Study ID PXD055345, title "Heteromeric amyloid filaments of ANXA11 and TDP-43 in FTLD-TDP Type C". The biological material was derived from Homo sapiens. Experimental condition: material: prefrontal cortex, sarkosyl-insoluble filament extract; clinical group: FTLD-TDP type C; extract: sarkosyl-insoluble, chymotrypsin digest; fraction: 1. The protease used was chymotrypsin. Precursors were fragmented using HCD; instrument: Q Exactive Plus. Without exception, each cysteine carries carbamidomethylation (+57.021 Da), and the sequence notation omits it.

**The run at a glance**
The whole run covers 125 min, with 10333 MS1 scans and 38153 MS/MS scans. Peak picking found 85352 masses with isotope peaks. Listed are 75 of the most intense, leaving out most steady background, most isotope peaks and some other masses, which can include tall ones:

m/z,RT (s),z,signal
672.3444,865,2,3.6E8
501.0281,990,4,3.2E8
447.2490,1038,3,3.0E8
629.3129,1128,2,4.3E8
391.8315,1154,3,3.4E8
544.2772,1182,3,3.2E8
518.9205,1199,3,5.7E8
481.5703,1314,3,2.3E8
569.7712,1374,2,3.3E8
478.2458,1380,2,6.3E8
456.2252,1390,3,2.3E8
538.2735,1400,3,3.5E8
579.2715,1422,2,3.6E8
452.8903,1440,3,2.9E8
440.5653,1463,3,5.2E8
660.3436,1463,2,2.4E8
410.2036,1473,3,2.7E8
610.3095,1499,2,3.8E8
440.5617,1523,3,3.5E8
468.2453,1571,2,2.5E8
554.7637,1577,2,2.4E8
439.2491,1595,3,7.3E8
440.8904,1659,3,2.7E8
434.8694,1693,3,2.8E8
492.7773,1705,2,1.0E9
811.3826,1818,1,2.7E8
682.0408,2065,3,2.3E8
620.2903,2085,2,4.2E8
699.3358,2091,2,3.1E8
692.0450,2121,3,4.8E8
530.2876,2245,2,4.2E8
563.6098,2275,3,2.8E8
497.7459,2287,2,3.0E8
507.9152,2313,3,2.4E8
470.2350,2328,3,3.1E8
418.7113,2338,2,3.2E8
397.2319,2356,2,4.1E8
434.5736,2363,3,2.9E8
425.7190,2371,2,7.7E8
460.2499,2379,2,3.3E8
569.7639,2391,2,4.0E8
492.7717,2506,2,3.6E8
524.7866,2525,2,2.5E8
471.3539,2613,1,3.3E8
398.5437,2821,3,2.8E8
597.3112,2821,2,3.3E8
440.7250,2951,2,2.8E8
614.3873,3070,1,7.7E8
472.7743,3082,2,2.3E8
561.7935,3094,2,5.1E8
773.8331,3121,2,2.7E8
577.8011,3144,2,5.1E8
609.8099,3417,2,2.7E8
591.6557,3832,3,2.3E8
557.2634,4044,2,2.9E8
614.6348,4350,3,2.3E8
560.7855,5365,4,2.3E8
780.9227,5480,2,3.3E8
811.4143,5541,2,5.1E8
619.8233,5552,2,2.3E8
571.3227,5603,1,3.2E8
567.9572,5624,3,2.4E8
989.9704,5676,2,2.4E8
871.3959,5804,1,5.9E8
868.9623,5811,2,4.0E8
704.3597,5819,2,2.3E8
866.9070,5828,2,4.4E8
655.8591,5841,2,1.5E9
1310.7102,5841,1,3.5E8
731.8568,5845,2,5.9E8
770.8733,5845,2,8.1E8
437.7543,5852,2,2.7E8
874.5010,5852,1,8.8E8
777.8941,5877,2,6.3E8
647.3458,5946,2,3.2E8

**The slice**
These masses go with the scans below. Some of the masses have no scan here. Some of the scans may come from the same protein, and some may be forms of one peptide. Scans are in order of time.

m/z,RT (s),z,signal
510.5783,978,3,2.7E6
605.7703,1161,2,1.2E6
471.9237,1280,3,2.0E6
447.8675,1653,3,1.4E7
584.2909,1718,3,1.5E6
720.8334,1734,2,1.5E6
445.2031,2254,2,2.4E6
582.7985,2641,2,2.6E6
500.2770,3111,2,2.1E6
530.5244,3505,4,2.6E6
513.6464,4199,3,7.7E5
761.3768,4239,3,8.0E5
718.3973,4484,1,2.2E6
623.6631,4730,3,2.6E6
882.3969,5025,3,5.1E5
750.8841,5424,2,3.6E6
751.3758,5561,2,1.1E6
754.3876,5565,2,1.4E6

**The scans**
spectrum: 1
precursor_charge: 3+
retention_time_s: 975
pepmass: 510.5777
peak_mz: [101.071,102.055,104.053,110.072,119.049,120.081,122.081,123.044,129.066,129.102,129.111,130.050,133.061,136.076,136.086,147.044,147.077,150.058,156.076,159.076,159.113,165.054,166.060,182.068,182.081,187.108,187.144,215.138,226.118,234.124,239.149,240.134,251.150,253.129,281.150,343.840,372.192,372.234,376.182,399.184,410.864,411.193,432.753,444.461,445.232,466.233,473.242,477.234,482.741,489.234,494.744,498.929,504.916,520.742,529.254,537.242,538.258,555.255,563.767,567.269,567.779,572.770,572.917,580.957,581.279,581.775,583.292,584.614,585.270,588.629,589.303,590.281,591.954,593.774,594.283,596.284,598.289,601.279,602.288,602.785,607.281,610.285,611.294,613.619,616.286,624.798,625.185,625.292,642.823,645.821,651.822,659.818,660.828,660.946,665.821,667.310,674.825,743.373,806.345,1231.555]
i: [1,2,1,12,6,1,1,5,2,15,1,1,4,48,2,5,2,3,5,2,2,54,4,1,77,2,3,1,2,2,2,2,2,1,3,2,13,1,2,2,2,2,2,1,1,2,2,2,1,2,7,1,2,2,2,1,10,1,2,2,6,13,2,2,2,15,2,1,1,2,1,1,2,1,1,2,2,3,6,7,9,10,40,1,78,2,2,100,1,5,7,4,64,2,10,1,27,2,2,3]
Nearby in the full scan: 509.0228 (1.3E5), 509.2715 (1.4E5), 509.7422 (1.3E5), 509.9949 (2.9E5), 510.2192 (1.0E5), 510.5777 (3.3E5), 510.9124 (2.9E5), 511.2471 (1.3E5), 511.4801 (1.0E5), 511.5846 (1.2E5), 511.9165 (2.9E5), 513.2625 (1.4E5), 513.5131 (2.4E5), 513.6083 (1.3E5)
Annotation:
182.081  y1
281.150  y2
743.373  b6
372.192  b6++
466.233  b8++
494.744  b9++
538.258  b10++
581.775  b11++
625.292  b12++
674.825  b13++
239.149  b2-NH3
120.081  b2-NH3++
529.254  b10-H2O++
572.770  b11-H2O++
1231.555  b12-H2O
616.286  b12-H2O++
665.821  b13-H2O++
159.076  internal TG
159.113  internal SV-CO
187.108  internal SV
102.055  immonium E
136.076  immonium Y
Peptide matches:
1) VRERSDSTGSSSVY | 0.98

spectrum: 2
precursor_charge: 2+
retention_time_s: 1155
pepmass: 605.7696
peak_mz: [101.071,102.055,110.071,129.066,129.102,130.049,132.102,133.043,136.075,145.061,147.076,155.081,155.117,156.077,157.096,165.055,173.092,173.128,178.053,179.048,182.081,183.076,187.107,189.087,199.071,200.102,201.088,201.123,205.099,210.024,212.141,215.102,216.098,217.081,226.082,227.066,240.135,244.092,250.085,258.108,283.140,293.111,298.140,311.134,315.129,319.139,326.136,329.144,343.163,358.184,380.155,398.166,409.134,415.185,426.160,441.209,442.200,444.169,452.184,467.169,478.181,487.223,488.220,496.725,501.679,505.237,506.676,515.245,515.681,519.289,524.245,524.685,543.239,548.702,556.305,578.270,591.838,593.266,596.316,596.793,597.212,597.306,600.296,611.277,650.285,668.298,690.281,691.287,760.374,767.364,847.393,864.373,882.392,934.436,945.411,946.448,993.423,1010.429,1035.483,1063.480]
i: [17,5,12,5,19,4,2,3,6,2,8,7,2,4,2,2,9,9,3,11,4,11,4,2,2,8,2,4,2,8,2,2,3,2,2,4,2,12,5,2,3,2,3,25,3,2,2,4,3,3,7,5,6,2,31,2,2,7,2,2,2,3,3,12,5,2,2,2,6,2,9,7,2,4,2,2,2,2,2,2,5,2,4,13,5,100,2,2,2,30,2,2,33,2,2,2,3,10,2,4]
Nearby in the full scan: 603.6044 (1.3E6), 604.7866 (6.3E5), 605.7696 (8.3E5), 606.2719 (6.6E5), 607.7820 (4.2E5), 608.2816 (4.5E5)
Annotation:
182.081  y1
524.245  y4
611.277  y5
668.298  y6
767.364  y7
882.392  y8
201.088  b2
329.144  b3
444.169  b4
543.239  b5
293.111  y2-H2O
593.266  y5-H2O
650.285  y6-H2O
326.136  y6-NH3++
993.423  y9-NH3
496.725  y9-H2O++
1063.480  y10-H2O
183.076  b2-H2O
311.134  b3-H2O
426.160  b4-H2O
442.200  b9-NH3++
102.055  a1
173.092  a2
515.245  a5
129.102  internal VG-CO
145.061  internal GS
157.096  internal VG
187.107  internal DV-CO
200.102  internal AQ
215.102  internal DV
216.098  internal QD-CO
244.092  internal QD
315.129  internal AQD
343.163  internal QDV
358.184  internal GSGR
101.071  immonium Q
136.075  immonium Y
Peptide matches:
1) EAQDVGSGREY | 0.99

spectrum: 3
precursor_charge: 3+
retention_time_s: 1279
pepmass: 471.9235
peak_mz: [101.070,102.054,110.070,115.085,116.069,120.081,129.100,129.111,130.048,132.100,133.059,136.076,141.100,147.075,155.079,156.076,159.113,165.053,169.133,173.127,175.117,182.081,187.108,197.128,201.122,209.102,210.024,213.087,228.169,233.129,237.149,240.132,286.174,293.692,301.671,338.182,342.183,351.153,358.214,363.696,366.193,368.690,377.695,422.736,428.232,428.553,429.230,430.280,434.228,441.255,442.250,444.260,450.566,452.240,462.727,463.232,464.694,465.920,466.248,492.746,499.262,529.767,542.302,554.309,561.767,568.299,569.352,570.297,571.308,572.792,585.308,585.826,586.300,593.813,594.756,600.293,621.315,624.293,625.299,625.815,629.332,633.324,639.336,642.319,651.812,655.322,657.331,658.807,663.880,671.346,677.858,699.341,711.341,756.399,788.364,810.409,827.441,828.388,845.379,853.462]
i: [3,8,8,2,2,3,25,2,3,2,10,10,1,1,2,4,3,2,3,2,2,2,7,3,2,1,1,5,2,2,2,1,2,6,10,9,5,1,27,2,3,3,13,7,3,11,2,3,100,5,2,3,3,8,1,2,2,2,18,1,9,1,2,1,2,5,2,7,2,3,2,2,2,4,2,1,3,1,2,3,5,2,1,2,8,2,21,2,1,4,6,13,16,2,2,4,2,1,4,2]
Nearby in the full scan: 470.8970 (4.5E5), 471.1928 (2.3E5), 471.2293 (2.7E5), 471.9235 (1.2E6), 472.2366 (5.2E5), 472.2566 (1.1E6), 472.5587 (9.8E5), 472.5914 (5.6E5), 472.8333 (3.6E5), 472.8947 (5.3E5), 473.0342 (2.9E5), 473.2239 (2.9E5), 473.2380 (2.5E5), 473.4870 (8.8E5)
Annotation:
132.100  y1
430.280  y4
293.692  y5++
358.214  y6++
422.736  y7++
593.813  y10++
629.332  y11++
342.183  b3
441.255  b4
570.297  b5
699.341  b6
828.388  b7
492.746  b8++
569.352  y5-NH3
827.441  y7-NH3
633.324  b11-NH3++
129.111  a1
542.302  a5
671.346  a6
465.920  p-H2O+++
466.248  p-NH3+++
102.054  immonium E
Peptide matches:
1) RANVEEERAARL | 0.99

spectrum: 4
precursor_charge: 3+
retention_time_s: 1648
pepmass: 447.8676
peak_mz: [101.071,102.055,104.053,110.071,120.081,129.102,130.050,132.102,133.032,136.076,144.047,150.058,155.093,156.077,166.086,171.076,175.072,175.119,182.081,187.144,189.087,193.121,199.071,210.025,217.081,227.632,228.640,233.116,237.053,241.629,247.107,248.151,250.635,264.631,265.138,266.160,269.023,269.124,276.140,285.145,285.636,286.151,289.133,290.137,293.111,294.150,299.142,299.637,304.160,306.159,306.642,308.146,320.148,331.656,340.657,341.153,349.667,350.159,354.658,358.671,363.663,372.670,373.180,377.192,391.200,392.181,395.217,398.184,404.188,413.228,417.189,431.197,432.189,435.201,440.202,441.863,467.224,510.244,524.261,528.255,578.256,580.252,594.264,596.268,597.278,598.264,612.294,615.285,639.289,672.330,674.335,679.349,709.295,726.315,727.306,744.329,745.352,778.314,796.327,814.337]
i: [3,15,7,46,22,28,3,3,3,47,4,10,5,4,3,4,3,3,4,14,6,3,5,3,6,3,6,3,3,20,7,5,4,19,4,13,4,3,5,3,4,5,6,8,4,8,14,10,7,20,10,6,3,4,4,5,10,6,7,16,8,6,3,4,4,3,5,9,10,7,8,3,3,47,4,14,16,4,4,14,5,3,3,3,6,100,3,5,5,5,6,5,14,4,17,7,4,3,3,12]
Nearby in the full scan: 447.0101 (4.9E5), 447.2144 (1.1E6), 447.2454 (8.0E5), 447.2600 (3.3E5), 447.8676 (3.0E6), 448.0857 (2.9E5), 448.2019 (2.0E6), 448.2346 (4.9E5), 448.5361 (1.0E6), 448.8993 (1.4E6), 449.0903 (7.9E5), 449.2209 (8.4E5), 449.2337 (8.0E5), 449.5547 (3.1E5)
Annotation: none
Peptide matches: no peptide assigned

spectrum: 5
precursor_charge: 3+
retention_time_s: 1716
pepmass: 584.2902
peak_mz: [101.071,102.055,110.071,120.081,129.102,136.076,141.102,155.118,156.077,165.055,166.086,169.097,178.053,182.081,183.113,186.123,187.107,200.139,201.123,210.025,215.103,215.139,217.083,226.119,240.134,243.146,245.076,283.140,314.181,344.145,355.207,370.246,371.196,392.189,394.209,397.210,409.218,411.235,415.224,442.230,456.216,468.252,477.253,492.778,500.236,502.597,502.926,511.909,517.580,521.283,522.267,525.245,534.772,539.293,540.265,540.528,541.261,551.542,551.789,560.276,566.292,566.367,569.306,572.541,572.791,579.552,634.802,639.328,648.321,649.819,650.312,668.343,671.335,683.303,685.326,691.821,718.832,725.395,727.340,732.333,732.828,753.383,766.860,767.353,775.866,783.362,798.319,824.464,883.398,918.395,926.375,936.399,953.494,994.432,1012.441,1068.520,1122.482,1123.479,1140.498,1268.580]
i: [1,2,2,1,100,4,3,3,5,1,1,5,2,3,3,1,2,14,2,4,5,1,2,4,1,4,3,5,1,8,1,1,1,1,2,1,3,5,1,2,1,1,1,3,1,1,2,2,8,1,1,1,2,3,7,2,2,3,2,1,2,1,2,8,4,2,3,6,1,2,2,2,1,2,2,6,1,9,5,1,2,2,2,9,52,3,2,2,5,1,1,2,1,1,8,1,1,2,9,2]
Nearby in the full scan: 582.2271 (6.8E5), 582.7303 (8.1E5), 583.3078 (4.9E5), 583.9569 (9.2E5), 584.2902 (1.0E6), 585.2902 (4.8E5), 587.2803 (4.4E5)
Annotation:
182.081  y1
409.218  y3
639.328  y5
883.398  y7
1012.441  y8
1140.498  y9
634.802  y10++
691.821  y11++
727.340  y12++
775.866  y13++
517.580  y13+++
560.276  y14+++
200.139  b2
392.189  y3-NH3
994.432  y8-H2O
1122.482  y9-H2O
1123.479  y9-NH3
683.303  y11-NH3++
718.832  y12-NH3++
766.860  y13-H2O++
767.353  y13-NH3++
183.113  b2-NH3
283.140  internal PAN
314.181  internal ANK
344.145  internal DEV
411.235  internal KPAN
539.293  internal PANKQ
101.071  immonium Q
102.055  immonium E
136.076  immonium Y
Peptide matches:
1) AKPANKQEDEVMRAY via the M+1 peak | 0.99

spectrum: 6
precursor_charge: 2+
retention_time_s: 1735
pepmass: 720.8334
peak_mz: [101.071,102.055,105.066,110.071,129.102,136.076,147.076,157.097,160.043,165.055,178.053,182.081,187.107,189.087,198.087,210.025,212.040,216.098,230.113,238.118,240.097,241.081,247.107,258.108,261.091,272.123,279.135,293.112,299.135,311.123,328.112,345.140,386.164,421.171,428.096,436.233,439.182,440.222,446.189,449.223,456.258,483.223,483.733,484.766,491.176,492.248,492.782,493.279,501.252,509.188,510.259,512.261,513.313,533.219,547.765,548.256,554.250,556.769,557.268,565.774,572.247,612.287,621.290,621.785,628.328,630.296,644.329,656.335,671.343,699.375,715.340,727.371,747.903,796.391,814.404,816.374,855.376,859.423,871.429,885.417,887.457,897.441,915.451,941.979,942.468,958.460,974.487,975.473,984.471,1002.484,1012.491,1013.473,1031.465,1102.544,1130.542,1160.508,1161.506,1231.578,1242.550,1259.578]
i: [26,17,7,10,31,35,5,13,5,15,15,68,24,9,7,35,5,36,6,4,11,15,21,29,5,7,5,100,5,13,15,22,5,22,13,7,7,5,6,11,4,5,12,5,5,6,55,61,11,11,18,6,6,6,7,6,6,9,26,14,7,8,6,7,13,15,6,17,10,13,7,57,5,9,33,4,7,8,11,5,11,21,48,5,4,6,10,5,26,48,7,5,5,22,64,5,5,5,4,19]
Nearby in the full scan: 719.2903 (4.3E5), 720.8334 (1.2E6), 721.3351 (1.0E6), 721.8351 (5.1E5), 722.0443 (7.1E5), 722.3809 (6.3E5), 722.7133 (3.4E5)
Annotation:
182.081  y1
311.123  y2
439.182  y3
157.097  b2
272.123  b3
557.268  b5
656.335  b6
727.371  b7
814.404  b8
915.451  b9
1002.484  b10
1130.542  b11
565.774  b11++
1259.578  b12
630.296  b12++
293.112  y2-H2O
421.171  y3-H2O
509.188  y4-NH3
796.391  b8-H2O
897.441  b9-H2O
449.223  b9-H2O++
984.471  b10-H2O
556.769  b11-H2O++
1242.550  b12-NH3
621.290  b12-H2O++
621.785  b12-NH3++
129.102  a2
699.375  a7
887.457  a9
974.487  a10
1102.544  a11
189.087  internal ST
198.087  internal SQ-H2O
216.098  internal SQ
230.113  internal QE-CO
240.097  internal QE-H2O
258.108  internal QE
345.140  internal SQE
446.189  internal TSQE
456.258  internal ERVA
101.071  immonium Q
102.055  immonium E
136.076  immonium Y
Peptide matches:
1) VGDERVASTSQEY | 0.99

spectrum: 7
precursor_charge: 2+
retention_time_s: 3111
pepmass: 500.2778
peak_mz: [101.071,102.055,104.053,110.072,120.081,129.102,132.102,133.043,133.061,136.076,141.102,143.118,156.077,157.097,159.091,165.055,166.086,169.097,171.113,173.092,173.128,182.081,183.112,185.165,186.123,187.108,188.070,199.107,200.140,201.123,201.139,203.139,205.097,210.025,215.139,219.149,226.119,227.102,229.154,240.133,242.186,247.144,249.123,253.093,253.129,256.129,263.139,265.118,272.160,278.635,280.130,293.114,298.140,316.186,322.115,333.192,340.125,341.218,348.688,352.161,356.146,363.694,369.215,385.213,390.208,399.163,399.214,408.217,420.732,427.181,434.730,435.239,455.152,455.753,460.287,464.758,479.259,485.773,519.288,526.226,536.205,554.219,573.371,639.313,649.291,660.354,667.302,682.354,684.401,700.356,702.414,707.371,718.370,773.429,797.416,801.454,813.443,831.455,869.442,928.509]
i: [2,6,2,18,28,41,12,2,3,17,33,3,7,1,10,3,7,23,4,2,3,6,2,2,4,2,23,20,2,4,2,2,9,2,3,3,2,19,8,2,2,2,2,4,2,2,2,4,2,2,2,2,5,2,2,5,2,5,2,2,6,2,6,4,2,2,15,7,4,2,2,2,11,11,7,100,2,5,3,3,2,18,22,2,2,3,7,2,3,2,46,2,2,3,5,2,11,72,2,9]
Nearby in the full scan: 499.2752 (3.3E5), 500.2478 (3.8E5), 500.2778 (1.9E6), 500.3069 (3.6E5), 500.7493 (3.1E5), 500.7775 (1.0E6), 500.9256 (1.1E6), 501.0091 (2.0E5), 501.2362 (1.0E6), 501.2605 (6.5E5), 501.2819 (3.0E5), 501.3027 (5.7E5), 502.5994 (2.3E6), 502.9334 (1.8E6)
Annotation:
132.102  y1
203.139  y2
460.287  y4
573.371  y5
702.414  y6
831.455  y7
928.509  y8
464.758  y8++
169.097  b2
298.140  b3
427.181  b4
348.688  b6++
797.416  b7
399.214  b7++
434.730  b8++
684.401  y6-H2O
813.443  y7-H2O
455.753  y8-H2O++
280.130  b3-H2O
390.208  b7-H2O++
141.102  a2
173.092  internal TA
199.107  internal PE-CO
227.102  internal PE
356.146  internal PEE
102.055  immonium E
Peptide matches:
1) APEELRTAL | 0.99
Further peaks fit a co-eluting peptide: SDHDVIKW, 2+, precursor 500.25. Ions: y1 205.097, y2 333.192, b3 340.125, b4 455.152, b5 554.219, b6 667.302

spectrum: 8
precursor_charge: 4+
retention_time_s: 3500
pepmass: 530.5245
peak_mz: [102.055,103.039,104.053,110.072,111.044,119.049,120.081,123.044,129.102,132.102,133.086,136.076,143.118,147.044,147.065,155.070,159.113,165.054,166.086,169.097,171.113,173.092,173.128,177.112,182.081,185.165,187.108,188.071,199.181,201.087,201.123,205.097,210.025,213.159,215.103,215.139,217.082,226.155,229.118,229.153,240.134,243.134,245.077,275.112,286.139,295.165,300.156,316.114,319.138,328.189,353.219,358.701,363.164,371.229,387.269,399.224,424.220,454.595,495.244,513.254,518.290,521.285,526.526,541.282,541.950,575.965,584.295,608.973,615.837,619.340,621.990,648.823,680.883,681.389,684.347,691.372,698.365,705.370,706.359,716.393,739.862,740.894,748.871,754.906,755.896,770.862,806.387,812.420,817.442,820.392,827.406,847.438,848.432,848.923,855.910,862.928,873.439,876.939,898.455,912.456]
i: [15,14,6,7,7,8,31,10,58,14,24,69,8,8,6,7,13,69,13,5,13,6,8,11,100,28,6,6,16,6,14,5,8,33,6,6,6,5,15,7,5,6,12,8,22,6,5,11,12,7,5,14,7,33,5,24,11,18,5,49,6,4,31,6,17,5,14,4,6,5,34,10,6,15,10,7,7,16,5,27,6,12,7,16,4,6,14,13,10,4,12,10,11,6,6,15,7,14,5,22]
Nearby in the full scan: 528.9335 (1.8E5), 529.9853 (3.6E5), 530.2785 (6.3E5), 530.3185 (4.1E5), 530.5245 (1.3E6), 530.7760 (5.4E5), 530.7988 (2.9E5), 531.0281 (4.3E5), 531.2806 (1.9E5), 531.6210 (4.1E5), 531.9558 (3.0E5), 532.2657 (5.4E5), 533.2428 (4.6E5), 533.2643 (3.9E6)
Annotation:
182.081  y1
295.165  y2
495.244  y4
648.823  b12++
705.370  b13++
754.906  b14++
812.420  b15++
541.950  b15+++
876.939  b16++
912.456  b17++
169.097  b2-NH3
133.086  b3-H2O++
316.114  internal DEA
102.055  immonium E
136.076  immonium Y
Peptide matches:
1) KGPAPRETKDTDIVDEAIY via the M+1 peak | 0.90

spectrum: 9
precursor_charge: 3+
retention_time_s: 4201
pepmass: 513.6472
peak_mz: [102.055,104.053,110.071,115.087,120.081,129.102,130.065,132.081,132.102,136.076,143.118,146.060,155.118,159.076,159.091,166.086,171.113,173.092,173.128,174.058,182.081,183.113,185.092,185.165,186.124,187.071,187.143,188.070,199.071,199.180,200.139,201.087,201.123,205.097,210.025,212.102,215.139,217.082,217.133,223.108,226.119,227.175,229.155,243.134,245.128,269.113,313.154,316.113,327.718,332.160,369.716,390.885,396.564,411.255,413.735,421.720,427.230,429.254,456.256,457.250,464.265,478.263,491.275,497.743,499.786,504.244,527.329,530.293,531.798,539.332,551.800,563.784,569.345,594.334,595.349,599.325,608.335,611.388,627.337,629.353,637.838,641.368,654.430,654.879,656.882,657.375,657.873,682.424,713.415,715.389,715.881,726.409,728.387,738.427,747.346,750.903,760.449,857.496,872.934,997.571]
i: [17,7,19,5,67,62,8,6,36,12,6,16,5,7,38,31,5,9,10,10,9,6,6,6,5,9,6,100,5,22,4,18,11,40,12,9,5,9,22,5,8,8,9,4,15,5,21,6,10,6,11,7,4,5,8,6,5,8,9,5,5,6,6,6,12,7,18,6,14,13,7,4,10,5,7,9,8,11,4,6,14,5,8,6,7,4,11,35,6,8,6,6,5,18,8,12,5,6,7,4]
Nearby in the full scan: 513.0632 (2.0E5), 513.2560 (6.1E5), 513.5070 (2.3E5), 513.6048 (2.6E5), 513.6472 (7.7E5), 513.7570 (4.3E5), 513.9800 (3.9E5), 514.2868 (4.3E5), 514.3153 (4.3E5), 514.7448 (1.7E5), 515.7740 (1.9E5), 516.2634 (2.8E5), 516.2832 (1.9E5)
Annotation:
132.102  y1
760.449  y8
857.496  y9
429.254  y9++
656.882  y13++
713.415  y14++
227.175  b2
611.388  b5
682.424  b6
654.879  b13++
456.256  y10-NH3++
595.349  b12-H2O++
199.180  a2
654.430  a6
102.055  immonium E
Peptide matches:
1) LLERVAPSGGKVTVL | 0.90

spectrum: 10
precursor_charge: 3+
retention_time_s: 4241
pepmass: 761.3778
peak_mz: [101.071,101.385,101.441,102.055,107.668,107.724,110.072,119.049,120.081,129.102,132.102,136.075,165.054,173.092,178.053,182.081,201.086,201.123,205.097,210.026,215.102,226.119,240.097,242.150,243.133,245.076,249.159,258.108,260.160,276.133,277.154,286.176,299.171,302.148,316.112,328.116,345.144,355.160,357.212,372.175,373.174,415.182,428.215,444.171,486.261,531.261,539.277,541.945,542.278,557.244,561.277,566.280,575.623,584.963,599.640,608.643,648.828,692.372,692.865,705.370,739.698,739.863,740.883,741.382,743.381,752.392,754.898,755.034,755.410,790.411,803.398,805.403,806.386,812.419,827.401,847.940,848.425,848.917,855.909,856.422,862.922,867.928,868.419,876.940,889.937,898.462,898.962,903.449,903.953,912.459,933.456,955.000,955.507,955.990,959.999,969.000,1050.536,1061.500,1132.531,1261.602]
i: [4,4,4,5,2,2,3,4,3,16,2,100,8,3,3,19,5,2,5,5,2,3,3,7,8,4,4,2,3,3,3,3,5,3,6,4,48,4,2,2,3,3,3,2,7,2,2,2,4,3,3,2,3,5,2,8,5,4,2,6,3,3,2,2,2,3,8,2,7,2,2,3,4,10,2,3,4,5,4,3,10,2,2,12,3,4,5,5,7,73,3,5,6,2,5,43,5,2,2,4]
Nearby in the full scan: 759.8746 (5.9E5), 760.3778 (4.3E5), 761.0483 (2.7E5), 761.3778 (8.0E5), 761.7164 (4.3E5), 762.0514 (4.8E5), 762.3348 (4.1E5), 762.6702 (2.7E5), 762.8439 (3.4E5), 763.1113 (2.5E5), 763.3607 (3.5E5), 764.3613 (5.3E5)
Annotation:
182.081  y1
345.144  y2
648.828  b12++
705.370  b13++
754.898  b14++
812.419  b15++
876.940  b16++
912.459  b17++
969.000  b18++
1050.536  b19++
867.928  b16-H2O++
868.419  b16-NH3++
903.449  b17-H2O++
903.953  b17-NH3++
959.999  b18-H2O++
173.092  internal EA-CO
201.086  internal EA
215.102  internal VD
226.119  internal GPA
245.076  internal DE
249.159  internal IY-CO
277.154  internal IY
316.112  internal DEA
415.182  internal VDEA
102.055  immonium E
136.075  immonium Y
Peptide matches:
1) KGPAPRETKDTDIVDEAIYY via the M+1 peak | 0.90

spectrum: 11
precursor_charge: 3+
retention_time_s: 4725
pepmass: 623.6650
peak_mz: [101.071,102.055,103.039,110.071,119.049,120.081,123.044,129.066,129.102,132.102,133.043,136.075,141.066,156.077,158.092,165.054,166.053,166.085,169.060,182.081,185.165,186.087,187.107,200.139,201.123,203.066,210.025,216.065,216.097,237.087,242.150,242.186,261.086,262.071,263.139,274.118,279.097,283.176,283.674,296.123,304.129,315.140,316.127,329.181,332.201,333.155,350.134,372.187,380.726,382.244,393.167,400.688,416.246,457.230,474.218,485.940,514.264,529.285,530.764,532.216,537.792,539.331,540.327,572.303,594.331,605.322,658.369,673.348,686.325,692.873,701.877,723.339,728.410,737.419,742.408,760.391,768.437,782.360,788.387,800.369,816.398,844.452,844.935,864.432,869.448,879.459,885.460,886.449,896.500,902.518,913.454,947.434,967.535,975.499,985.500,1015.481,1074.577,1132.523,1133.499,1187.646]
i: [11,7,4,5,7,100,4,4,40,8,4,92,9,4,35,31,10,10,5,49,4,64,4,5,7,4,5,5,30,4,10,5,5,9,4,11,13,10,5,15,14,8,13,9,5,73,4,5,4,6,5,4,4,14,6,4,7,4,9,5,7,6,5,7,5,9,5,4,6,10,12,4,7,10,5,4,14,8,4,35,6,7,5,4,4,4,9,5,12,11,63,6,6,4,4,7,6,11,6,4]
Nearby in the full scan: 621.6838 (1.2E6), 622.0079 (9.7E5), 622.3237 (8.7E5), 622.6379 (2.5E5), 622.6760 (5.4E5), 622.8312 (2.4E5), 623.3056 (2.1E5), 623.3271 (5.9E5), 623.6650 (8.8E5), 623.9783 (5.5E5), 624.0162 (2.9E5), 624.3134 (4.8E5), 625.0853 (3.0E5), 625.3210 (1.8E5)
Annotation:
182.081  y1
296.123  y2
216.097  b2
329.181  b3
572.303  b5
673.348  b6
975.499  b9
1074.577  b10
537.792  b10++
594.331  b11++
658.369  b12++
701.877  b13++
279.097  y2-NH3
350.134  y3-NH3
529.285  b10-NH3++
692.873  b13-H2O++
742.408  b14-H2O++
372.187  internal SVAN
101.071  immonium Q
136.075  immonium Y
Peptide matches:
1) TNLKDTSSKVIQSVANY via the M+1 peak | 0.99

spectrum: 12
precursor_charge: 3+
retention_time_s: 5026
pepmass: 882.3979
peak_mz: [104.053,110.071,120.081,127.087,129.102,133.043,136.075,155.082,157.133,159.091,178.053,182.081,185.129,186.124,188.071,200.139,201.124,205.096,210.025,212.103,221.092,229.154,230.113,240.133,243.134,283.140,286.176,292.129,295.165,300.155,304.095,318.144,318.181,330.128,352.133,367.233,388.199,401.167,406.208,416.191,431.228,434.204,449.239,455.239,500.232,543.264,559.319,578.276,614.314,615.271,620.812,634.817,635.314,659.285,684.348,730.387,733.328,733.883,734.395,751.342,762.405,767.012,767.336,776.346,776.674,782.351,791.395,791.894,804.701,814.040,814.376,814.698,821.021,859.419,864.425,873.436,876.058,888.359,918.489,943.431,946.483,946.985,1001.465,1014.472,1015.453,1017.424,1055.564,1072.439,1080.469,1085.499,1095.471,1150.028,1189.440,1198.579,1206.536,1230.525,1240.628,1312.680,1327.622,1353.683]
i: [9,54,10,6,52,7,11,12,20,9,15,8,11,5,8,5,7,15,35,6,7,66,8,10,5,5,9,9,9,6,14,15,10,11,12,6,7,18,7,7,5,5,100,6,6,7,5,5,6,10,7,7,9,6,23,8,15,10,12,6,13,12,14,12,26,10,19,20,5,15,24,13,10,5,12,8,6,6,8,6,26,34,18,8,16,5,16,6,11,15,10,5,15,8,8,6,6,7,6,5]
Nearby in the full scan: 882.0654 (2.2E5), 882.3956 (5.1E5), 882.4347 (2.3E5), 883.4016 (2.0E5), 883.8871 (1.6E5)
Annotation:
205.096  y1
318.181  y2
455.239  y3
615.271  y4
401.167  y6++
888.359  y7
1017.424  y8
1189.440  y10
659.285  y11++
1080.469  y19++
782.351  y21+++
1230.525  y22++
185.129  b2
300.155  b3
614.314  b6
943.431  b9
1014.472  b10
1085.499  b11
543.264  b11++
1198.579  b12
1327.622  b13
1015.453  b20++
1095.471  b21++
157.133  a2
876.058  p-H2O+++
330.128  internal EEA
110.071  immonium H
133.043  immonium C(cam)
159.091  immonium W
Peptide matches:
1) ALDGKEEAEAALEKGDESADCHLW via the M+1 peak | 0.99

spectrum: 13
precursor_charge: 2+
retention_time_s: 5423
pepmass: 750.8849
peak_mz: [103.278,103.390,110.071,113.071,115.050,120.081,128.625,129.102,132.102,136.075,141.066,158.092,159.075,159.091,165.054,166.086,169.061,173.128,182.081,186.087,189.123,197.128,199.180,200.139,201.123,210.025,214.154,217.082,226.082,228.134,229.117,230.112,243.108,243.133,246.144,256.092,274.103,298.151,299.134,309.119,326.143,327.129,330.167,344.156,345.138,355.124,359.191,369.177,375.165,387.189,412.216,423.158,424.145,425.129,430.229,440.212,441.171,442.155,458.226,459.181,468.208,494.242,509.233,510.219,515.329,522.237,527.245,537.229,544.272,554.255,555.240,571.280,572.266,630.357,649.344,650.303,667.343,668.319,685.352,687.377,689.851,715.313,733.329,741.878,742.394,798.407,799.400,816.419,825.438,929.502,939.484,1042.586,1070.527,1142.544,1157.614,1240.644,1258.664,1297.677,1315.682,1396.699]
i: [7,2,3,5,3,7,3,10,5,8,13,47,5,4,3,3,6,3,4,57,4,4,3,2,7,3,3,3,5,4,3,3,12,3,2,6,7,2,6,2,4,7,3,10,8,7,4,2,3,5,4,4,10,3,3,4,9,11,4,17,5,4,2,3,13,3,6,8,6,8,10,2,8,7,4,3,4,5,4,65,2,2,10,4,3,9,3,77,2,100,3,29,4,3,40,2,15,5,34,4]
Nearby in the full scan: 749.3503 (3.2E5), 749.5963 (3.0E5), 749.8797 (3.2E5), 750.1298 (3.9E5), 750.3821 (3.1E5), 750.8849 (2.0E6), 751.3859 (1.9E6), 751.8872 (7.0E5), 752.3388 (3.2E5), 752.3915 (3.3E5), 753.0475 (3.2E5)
Annotation:
132.102  y1
189.123  y2
246.144  y3
515.329  y5
630.357  y6
687.377  y7
816.419  y8
929.502  y9
1042.586  y10
1157.614  y11
1258.664  y12
1315.682  y13
186.087  b2
243.108  b3
344.156  b4
459.181  b5
572.266  b6
685.352  b7
1142.544  b11
228.134  y3-H2O
798.407  y8-H2O
799.400  y8-NH3
1240.644  y12-H2O
1297.677  y13-H2O
649.344  y13-H2O++
169.061  b2-NH3
226.082  b3-NH3
326.143  b4-H2O
327.129  b4-NH3
441.171  b5-H2O
442.155  b5-NH3
554.255  b6-H2O
555.240  b6-NH3
667.343  b7-H2O
668.319  b7-NH3
158.092  a2
544.272  a6
741.878  p-H2O++
115.050  internal GG
141.066  internal GT-H2O
159.075  internal GT
201.123  internal DI-CO
217.082  internal TD
229.117  internal DI
230.112  internal AGT
243.133  internal LE
256.092  internal GTD-H2O
274.103  internal GTD
330.167  internal TDI
345.138  internal AGTD
387.189  internal GTDI
Peptide matches:
1) NAGTDILEGDRLGGL | 0.99

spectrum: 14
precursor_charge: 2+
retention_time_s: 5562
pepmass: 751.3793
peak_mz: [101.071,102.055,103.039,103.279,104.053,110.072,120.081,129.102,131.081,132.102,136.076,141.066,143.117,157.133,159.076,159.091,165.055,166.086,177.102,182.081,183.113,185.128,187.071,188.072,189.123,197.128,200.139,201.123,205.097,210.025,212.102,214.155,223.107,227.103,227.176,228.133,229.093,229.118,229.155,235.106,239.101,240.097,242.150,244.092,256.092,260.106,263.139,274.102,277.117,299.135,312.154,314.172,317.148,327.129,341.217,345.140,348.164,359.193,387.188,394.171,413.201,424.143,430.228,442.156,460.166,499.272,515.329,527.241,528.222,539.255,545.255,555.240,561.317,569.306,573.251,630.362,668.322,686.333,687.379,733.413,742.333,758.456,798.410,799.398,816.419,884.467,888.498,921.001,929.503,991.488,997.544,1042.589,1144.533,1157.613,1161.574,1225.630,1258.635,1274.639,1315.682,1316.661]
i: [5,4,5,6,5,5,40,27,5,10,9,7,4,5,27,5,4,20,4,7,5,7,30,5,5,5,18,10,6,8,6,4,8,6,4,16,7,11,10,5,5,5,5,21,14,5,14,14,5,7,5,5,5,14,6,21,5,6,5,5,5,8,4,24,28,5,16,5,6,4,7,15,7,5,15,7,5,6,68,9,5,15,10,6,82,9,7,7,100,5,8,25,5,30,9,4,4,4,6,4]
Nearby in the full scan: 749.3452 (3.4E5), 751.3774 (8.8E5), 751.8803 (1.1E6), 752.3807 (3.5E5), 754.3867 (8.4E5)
Compared with scan 13, the neutral mass is about 0.99 Da heavier. Recurring here: that scan's y2, y5, y7, y8, y9, y10, y11 and y13. Moved by the same mass: scan 13's b2 to 187.071, b3 to 244.092, b4 to 345.140, b5 to 460.166, b6 to 573.251.
Annotation:
132.102  y1
189.123  y2
515.329  y5
687.379  y7
816.419  y8
929.503  y9
1042.589  y10
1157.613  y11
1315.682  y13
187.071  b2
244.092  b3
345.140  b4
460.166  b5
573.251  b6
686.333  b7
228.133  y3-H2O
341.217  y4-H2O
798.410  y8-H2O
799.398  y8-NH3
327.129  b4-H2O
442.156  b5-H2O
555.240  b6-H2O
668.322  b7-H2O
159.076  a2
545.255  a6
201.123  internal DI-CO
227.176  internal IL
229.118  internal DI
256.092  internal GTD-H2O
274.102  internal GTD
387.188  internal GTDI
102.055  immonium E
Peptide matches:
1) N(+0.98)AGTDILEGDRLGGL | 0.99

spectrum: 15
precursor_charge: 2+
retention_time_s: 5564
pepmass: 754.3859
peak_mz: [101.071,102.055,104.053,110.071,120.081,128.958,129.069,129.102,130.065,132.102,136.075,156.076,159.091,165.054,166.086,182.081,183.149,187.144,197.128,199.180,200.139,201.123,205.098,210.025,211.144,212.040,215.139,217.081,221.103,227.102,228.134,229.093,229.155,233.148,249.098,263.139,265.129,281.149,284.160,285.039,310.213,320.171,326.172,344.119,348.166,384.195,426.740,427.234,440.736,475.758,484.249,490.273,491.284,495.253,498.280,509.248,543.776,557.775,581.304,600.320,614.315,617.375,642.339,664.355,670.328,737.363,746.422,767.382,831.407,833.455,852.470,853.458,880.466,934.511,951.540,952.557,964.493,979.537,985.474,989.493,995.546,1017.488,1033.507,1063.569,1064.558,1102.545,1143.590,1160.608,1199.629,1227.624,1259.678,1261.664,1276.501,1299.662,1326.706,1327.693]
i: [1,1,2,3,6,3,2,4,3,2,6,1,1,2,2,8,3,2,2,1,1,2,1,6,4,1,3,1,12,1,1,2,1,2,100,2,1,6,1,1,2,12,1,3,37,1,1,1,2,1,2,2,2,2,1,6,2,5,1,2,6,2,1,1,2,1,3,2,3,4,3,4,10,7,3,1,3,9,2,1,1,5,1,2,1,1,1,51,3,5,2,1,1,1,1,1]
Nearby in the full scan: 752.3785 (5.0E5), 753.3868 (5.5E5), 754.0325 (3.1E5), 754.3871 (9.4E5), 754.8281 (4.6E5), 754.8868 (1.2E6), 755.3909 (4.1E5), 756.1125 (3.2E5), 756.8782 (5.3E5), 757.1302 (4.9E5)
Annotation:
182.081  y1
281.149  y2
491.284  y4
934.511  y7
1160.608  y9
1259.678  y10
249.098  b2
348.166  b3
831.407  b7
1017.488  b8
509.248  b8++
557.775  b9++
1227.624  b10
614.315  b10++
263.139  y2-H2O
1143.590  y9-NH3
221.103  a2
320.171  a3
989.493  a8
1199.629  a10
183.149  internal PI-CO
197.128  internal VP
211.144  internal PI
227.102  internal PE
310.213  internal PIV
326.172  internal VPE
484.249  internal PETR
670.328  internal PETRW
767.382  internal PETRWP
101.071  immonium Q
102.055  immonium E
110.071  immonium H
136.075  immonium Y
159.091  immonium W
Peptide matches:
1) (-17.03)-QHVPETRWPIVY | 0.99

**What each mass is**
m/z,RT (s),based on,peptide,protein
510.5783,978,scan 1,VRERSDSTGSSSVY,RMDN3
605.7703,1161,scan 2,EAQDVGSGREY,GAK
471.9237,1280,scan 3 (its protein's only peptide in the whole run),RANVEEERAARL,MRPL38 (rests on one peptide)
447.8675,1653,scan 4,unassigned,-
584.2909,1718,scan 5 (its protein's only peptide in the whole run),AKPANKQEDEVMRAY via the M+1 peak,ARPC3 (rests on one peptide)
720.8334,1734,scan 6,VGDERVASTSQEY,GAK
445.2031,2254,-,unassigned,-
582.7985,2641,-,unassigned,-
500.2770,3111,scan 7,APEELRTAL,MRI1
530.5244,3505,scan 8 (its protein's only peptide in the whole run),KGPAPRETKDTDIVDEAIY via the M+1 peak,ARPC3 (rests on one peptide)
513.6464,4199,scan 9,LLERVAPSGGKVTVL,MRI1
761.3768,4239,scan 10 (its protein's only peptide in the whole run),KGPAPRETKDTDIVDEAIYY via the M+1 peak,ARPC3 (rests on one peptide)
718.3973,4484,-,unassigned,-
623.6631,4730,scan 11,TNLKDTSSKVIQSVANY via the M+1 peak,GAK
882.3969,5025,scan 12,ALDGKEEAEAALEKGDESADCHLW via the M+1 peak,RMDN3
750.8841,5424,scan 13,NAGTDILEGDRLGGL,HDAC11
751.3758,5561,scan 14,N(+0.98)AGTDILEGDRLGGL,HDAC11
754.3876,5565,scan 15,(-17.03)-QHVPETRWPIVY,HDAC11

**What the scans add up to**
- Scans 1 and 12: 2 peptides of Regulator of microtubule dynamics protein 3 (RMDN3, Q96TC7). These scans cover residues 145-158 and 301-324 of its 470 residues.
- Scans 2, 6 and 11: 3 peptides of Cyclin-G-associated kinase (GAK, O14976). These scans cover residues 56-66, 387-403 and 603-615 of its 1311 residues.
- Scans 5, 8 and 10: 3 peptides of Actin-related protein 2/3 complex subunit 3 (ARPC3, O15145). These scans cover residues 29-48 and 118-132 of its 178 residues.
- Scans 7 and 9: 2 peptides of Methylthioribose-1-phosphate isomerase (MRI1, Q9BV20). These scans cover residues 151-165 and 345-353 of its 369 residues.
- Scans 13, 14 and 15: 2 peptides of Histone deacetylase 11 (HDAC11, Q96DB2). These scans cover residues 9-20 and 257-271 of its 347 residues.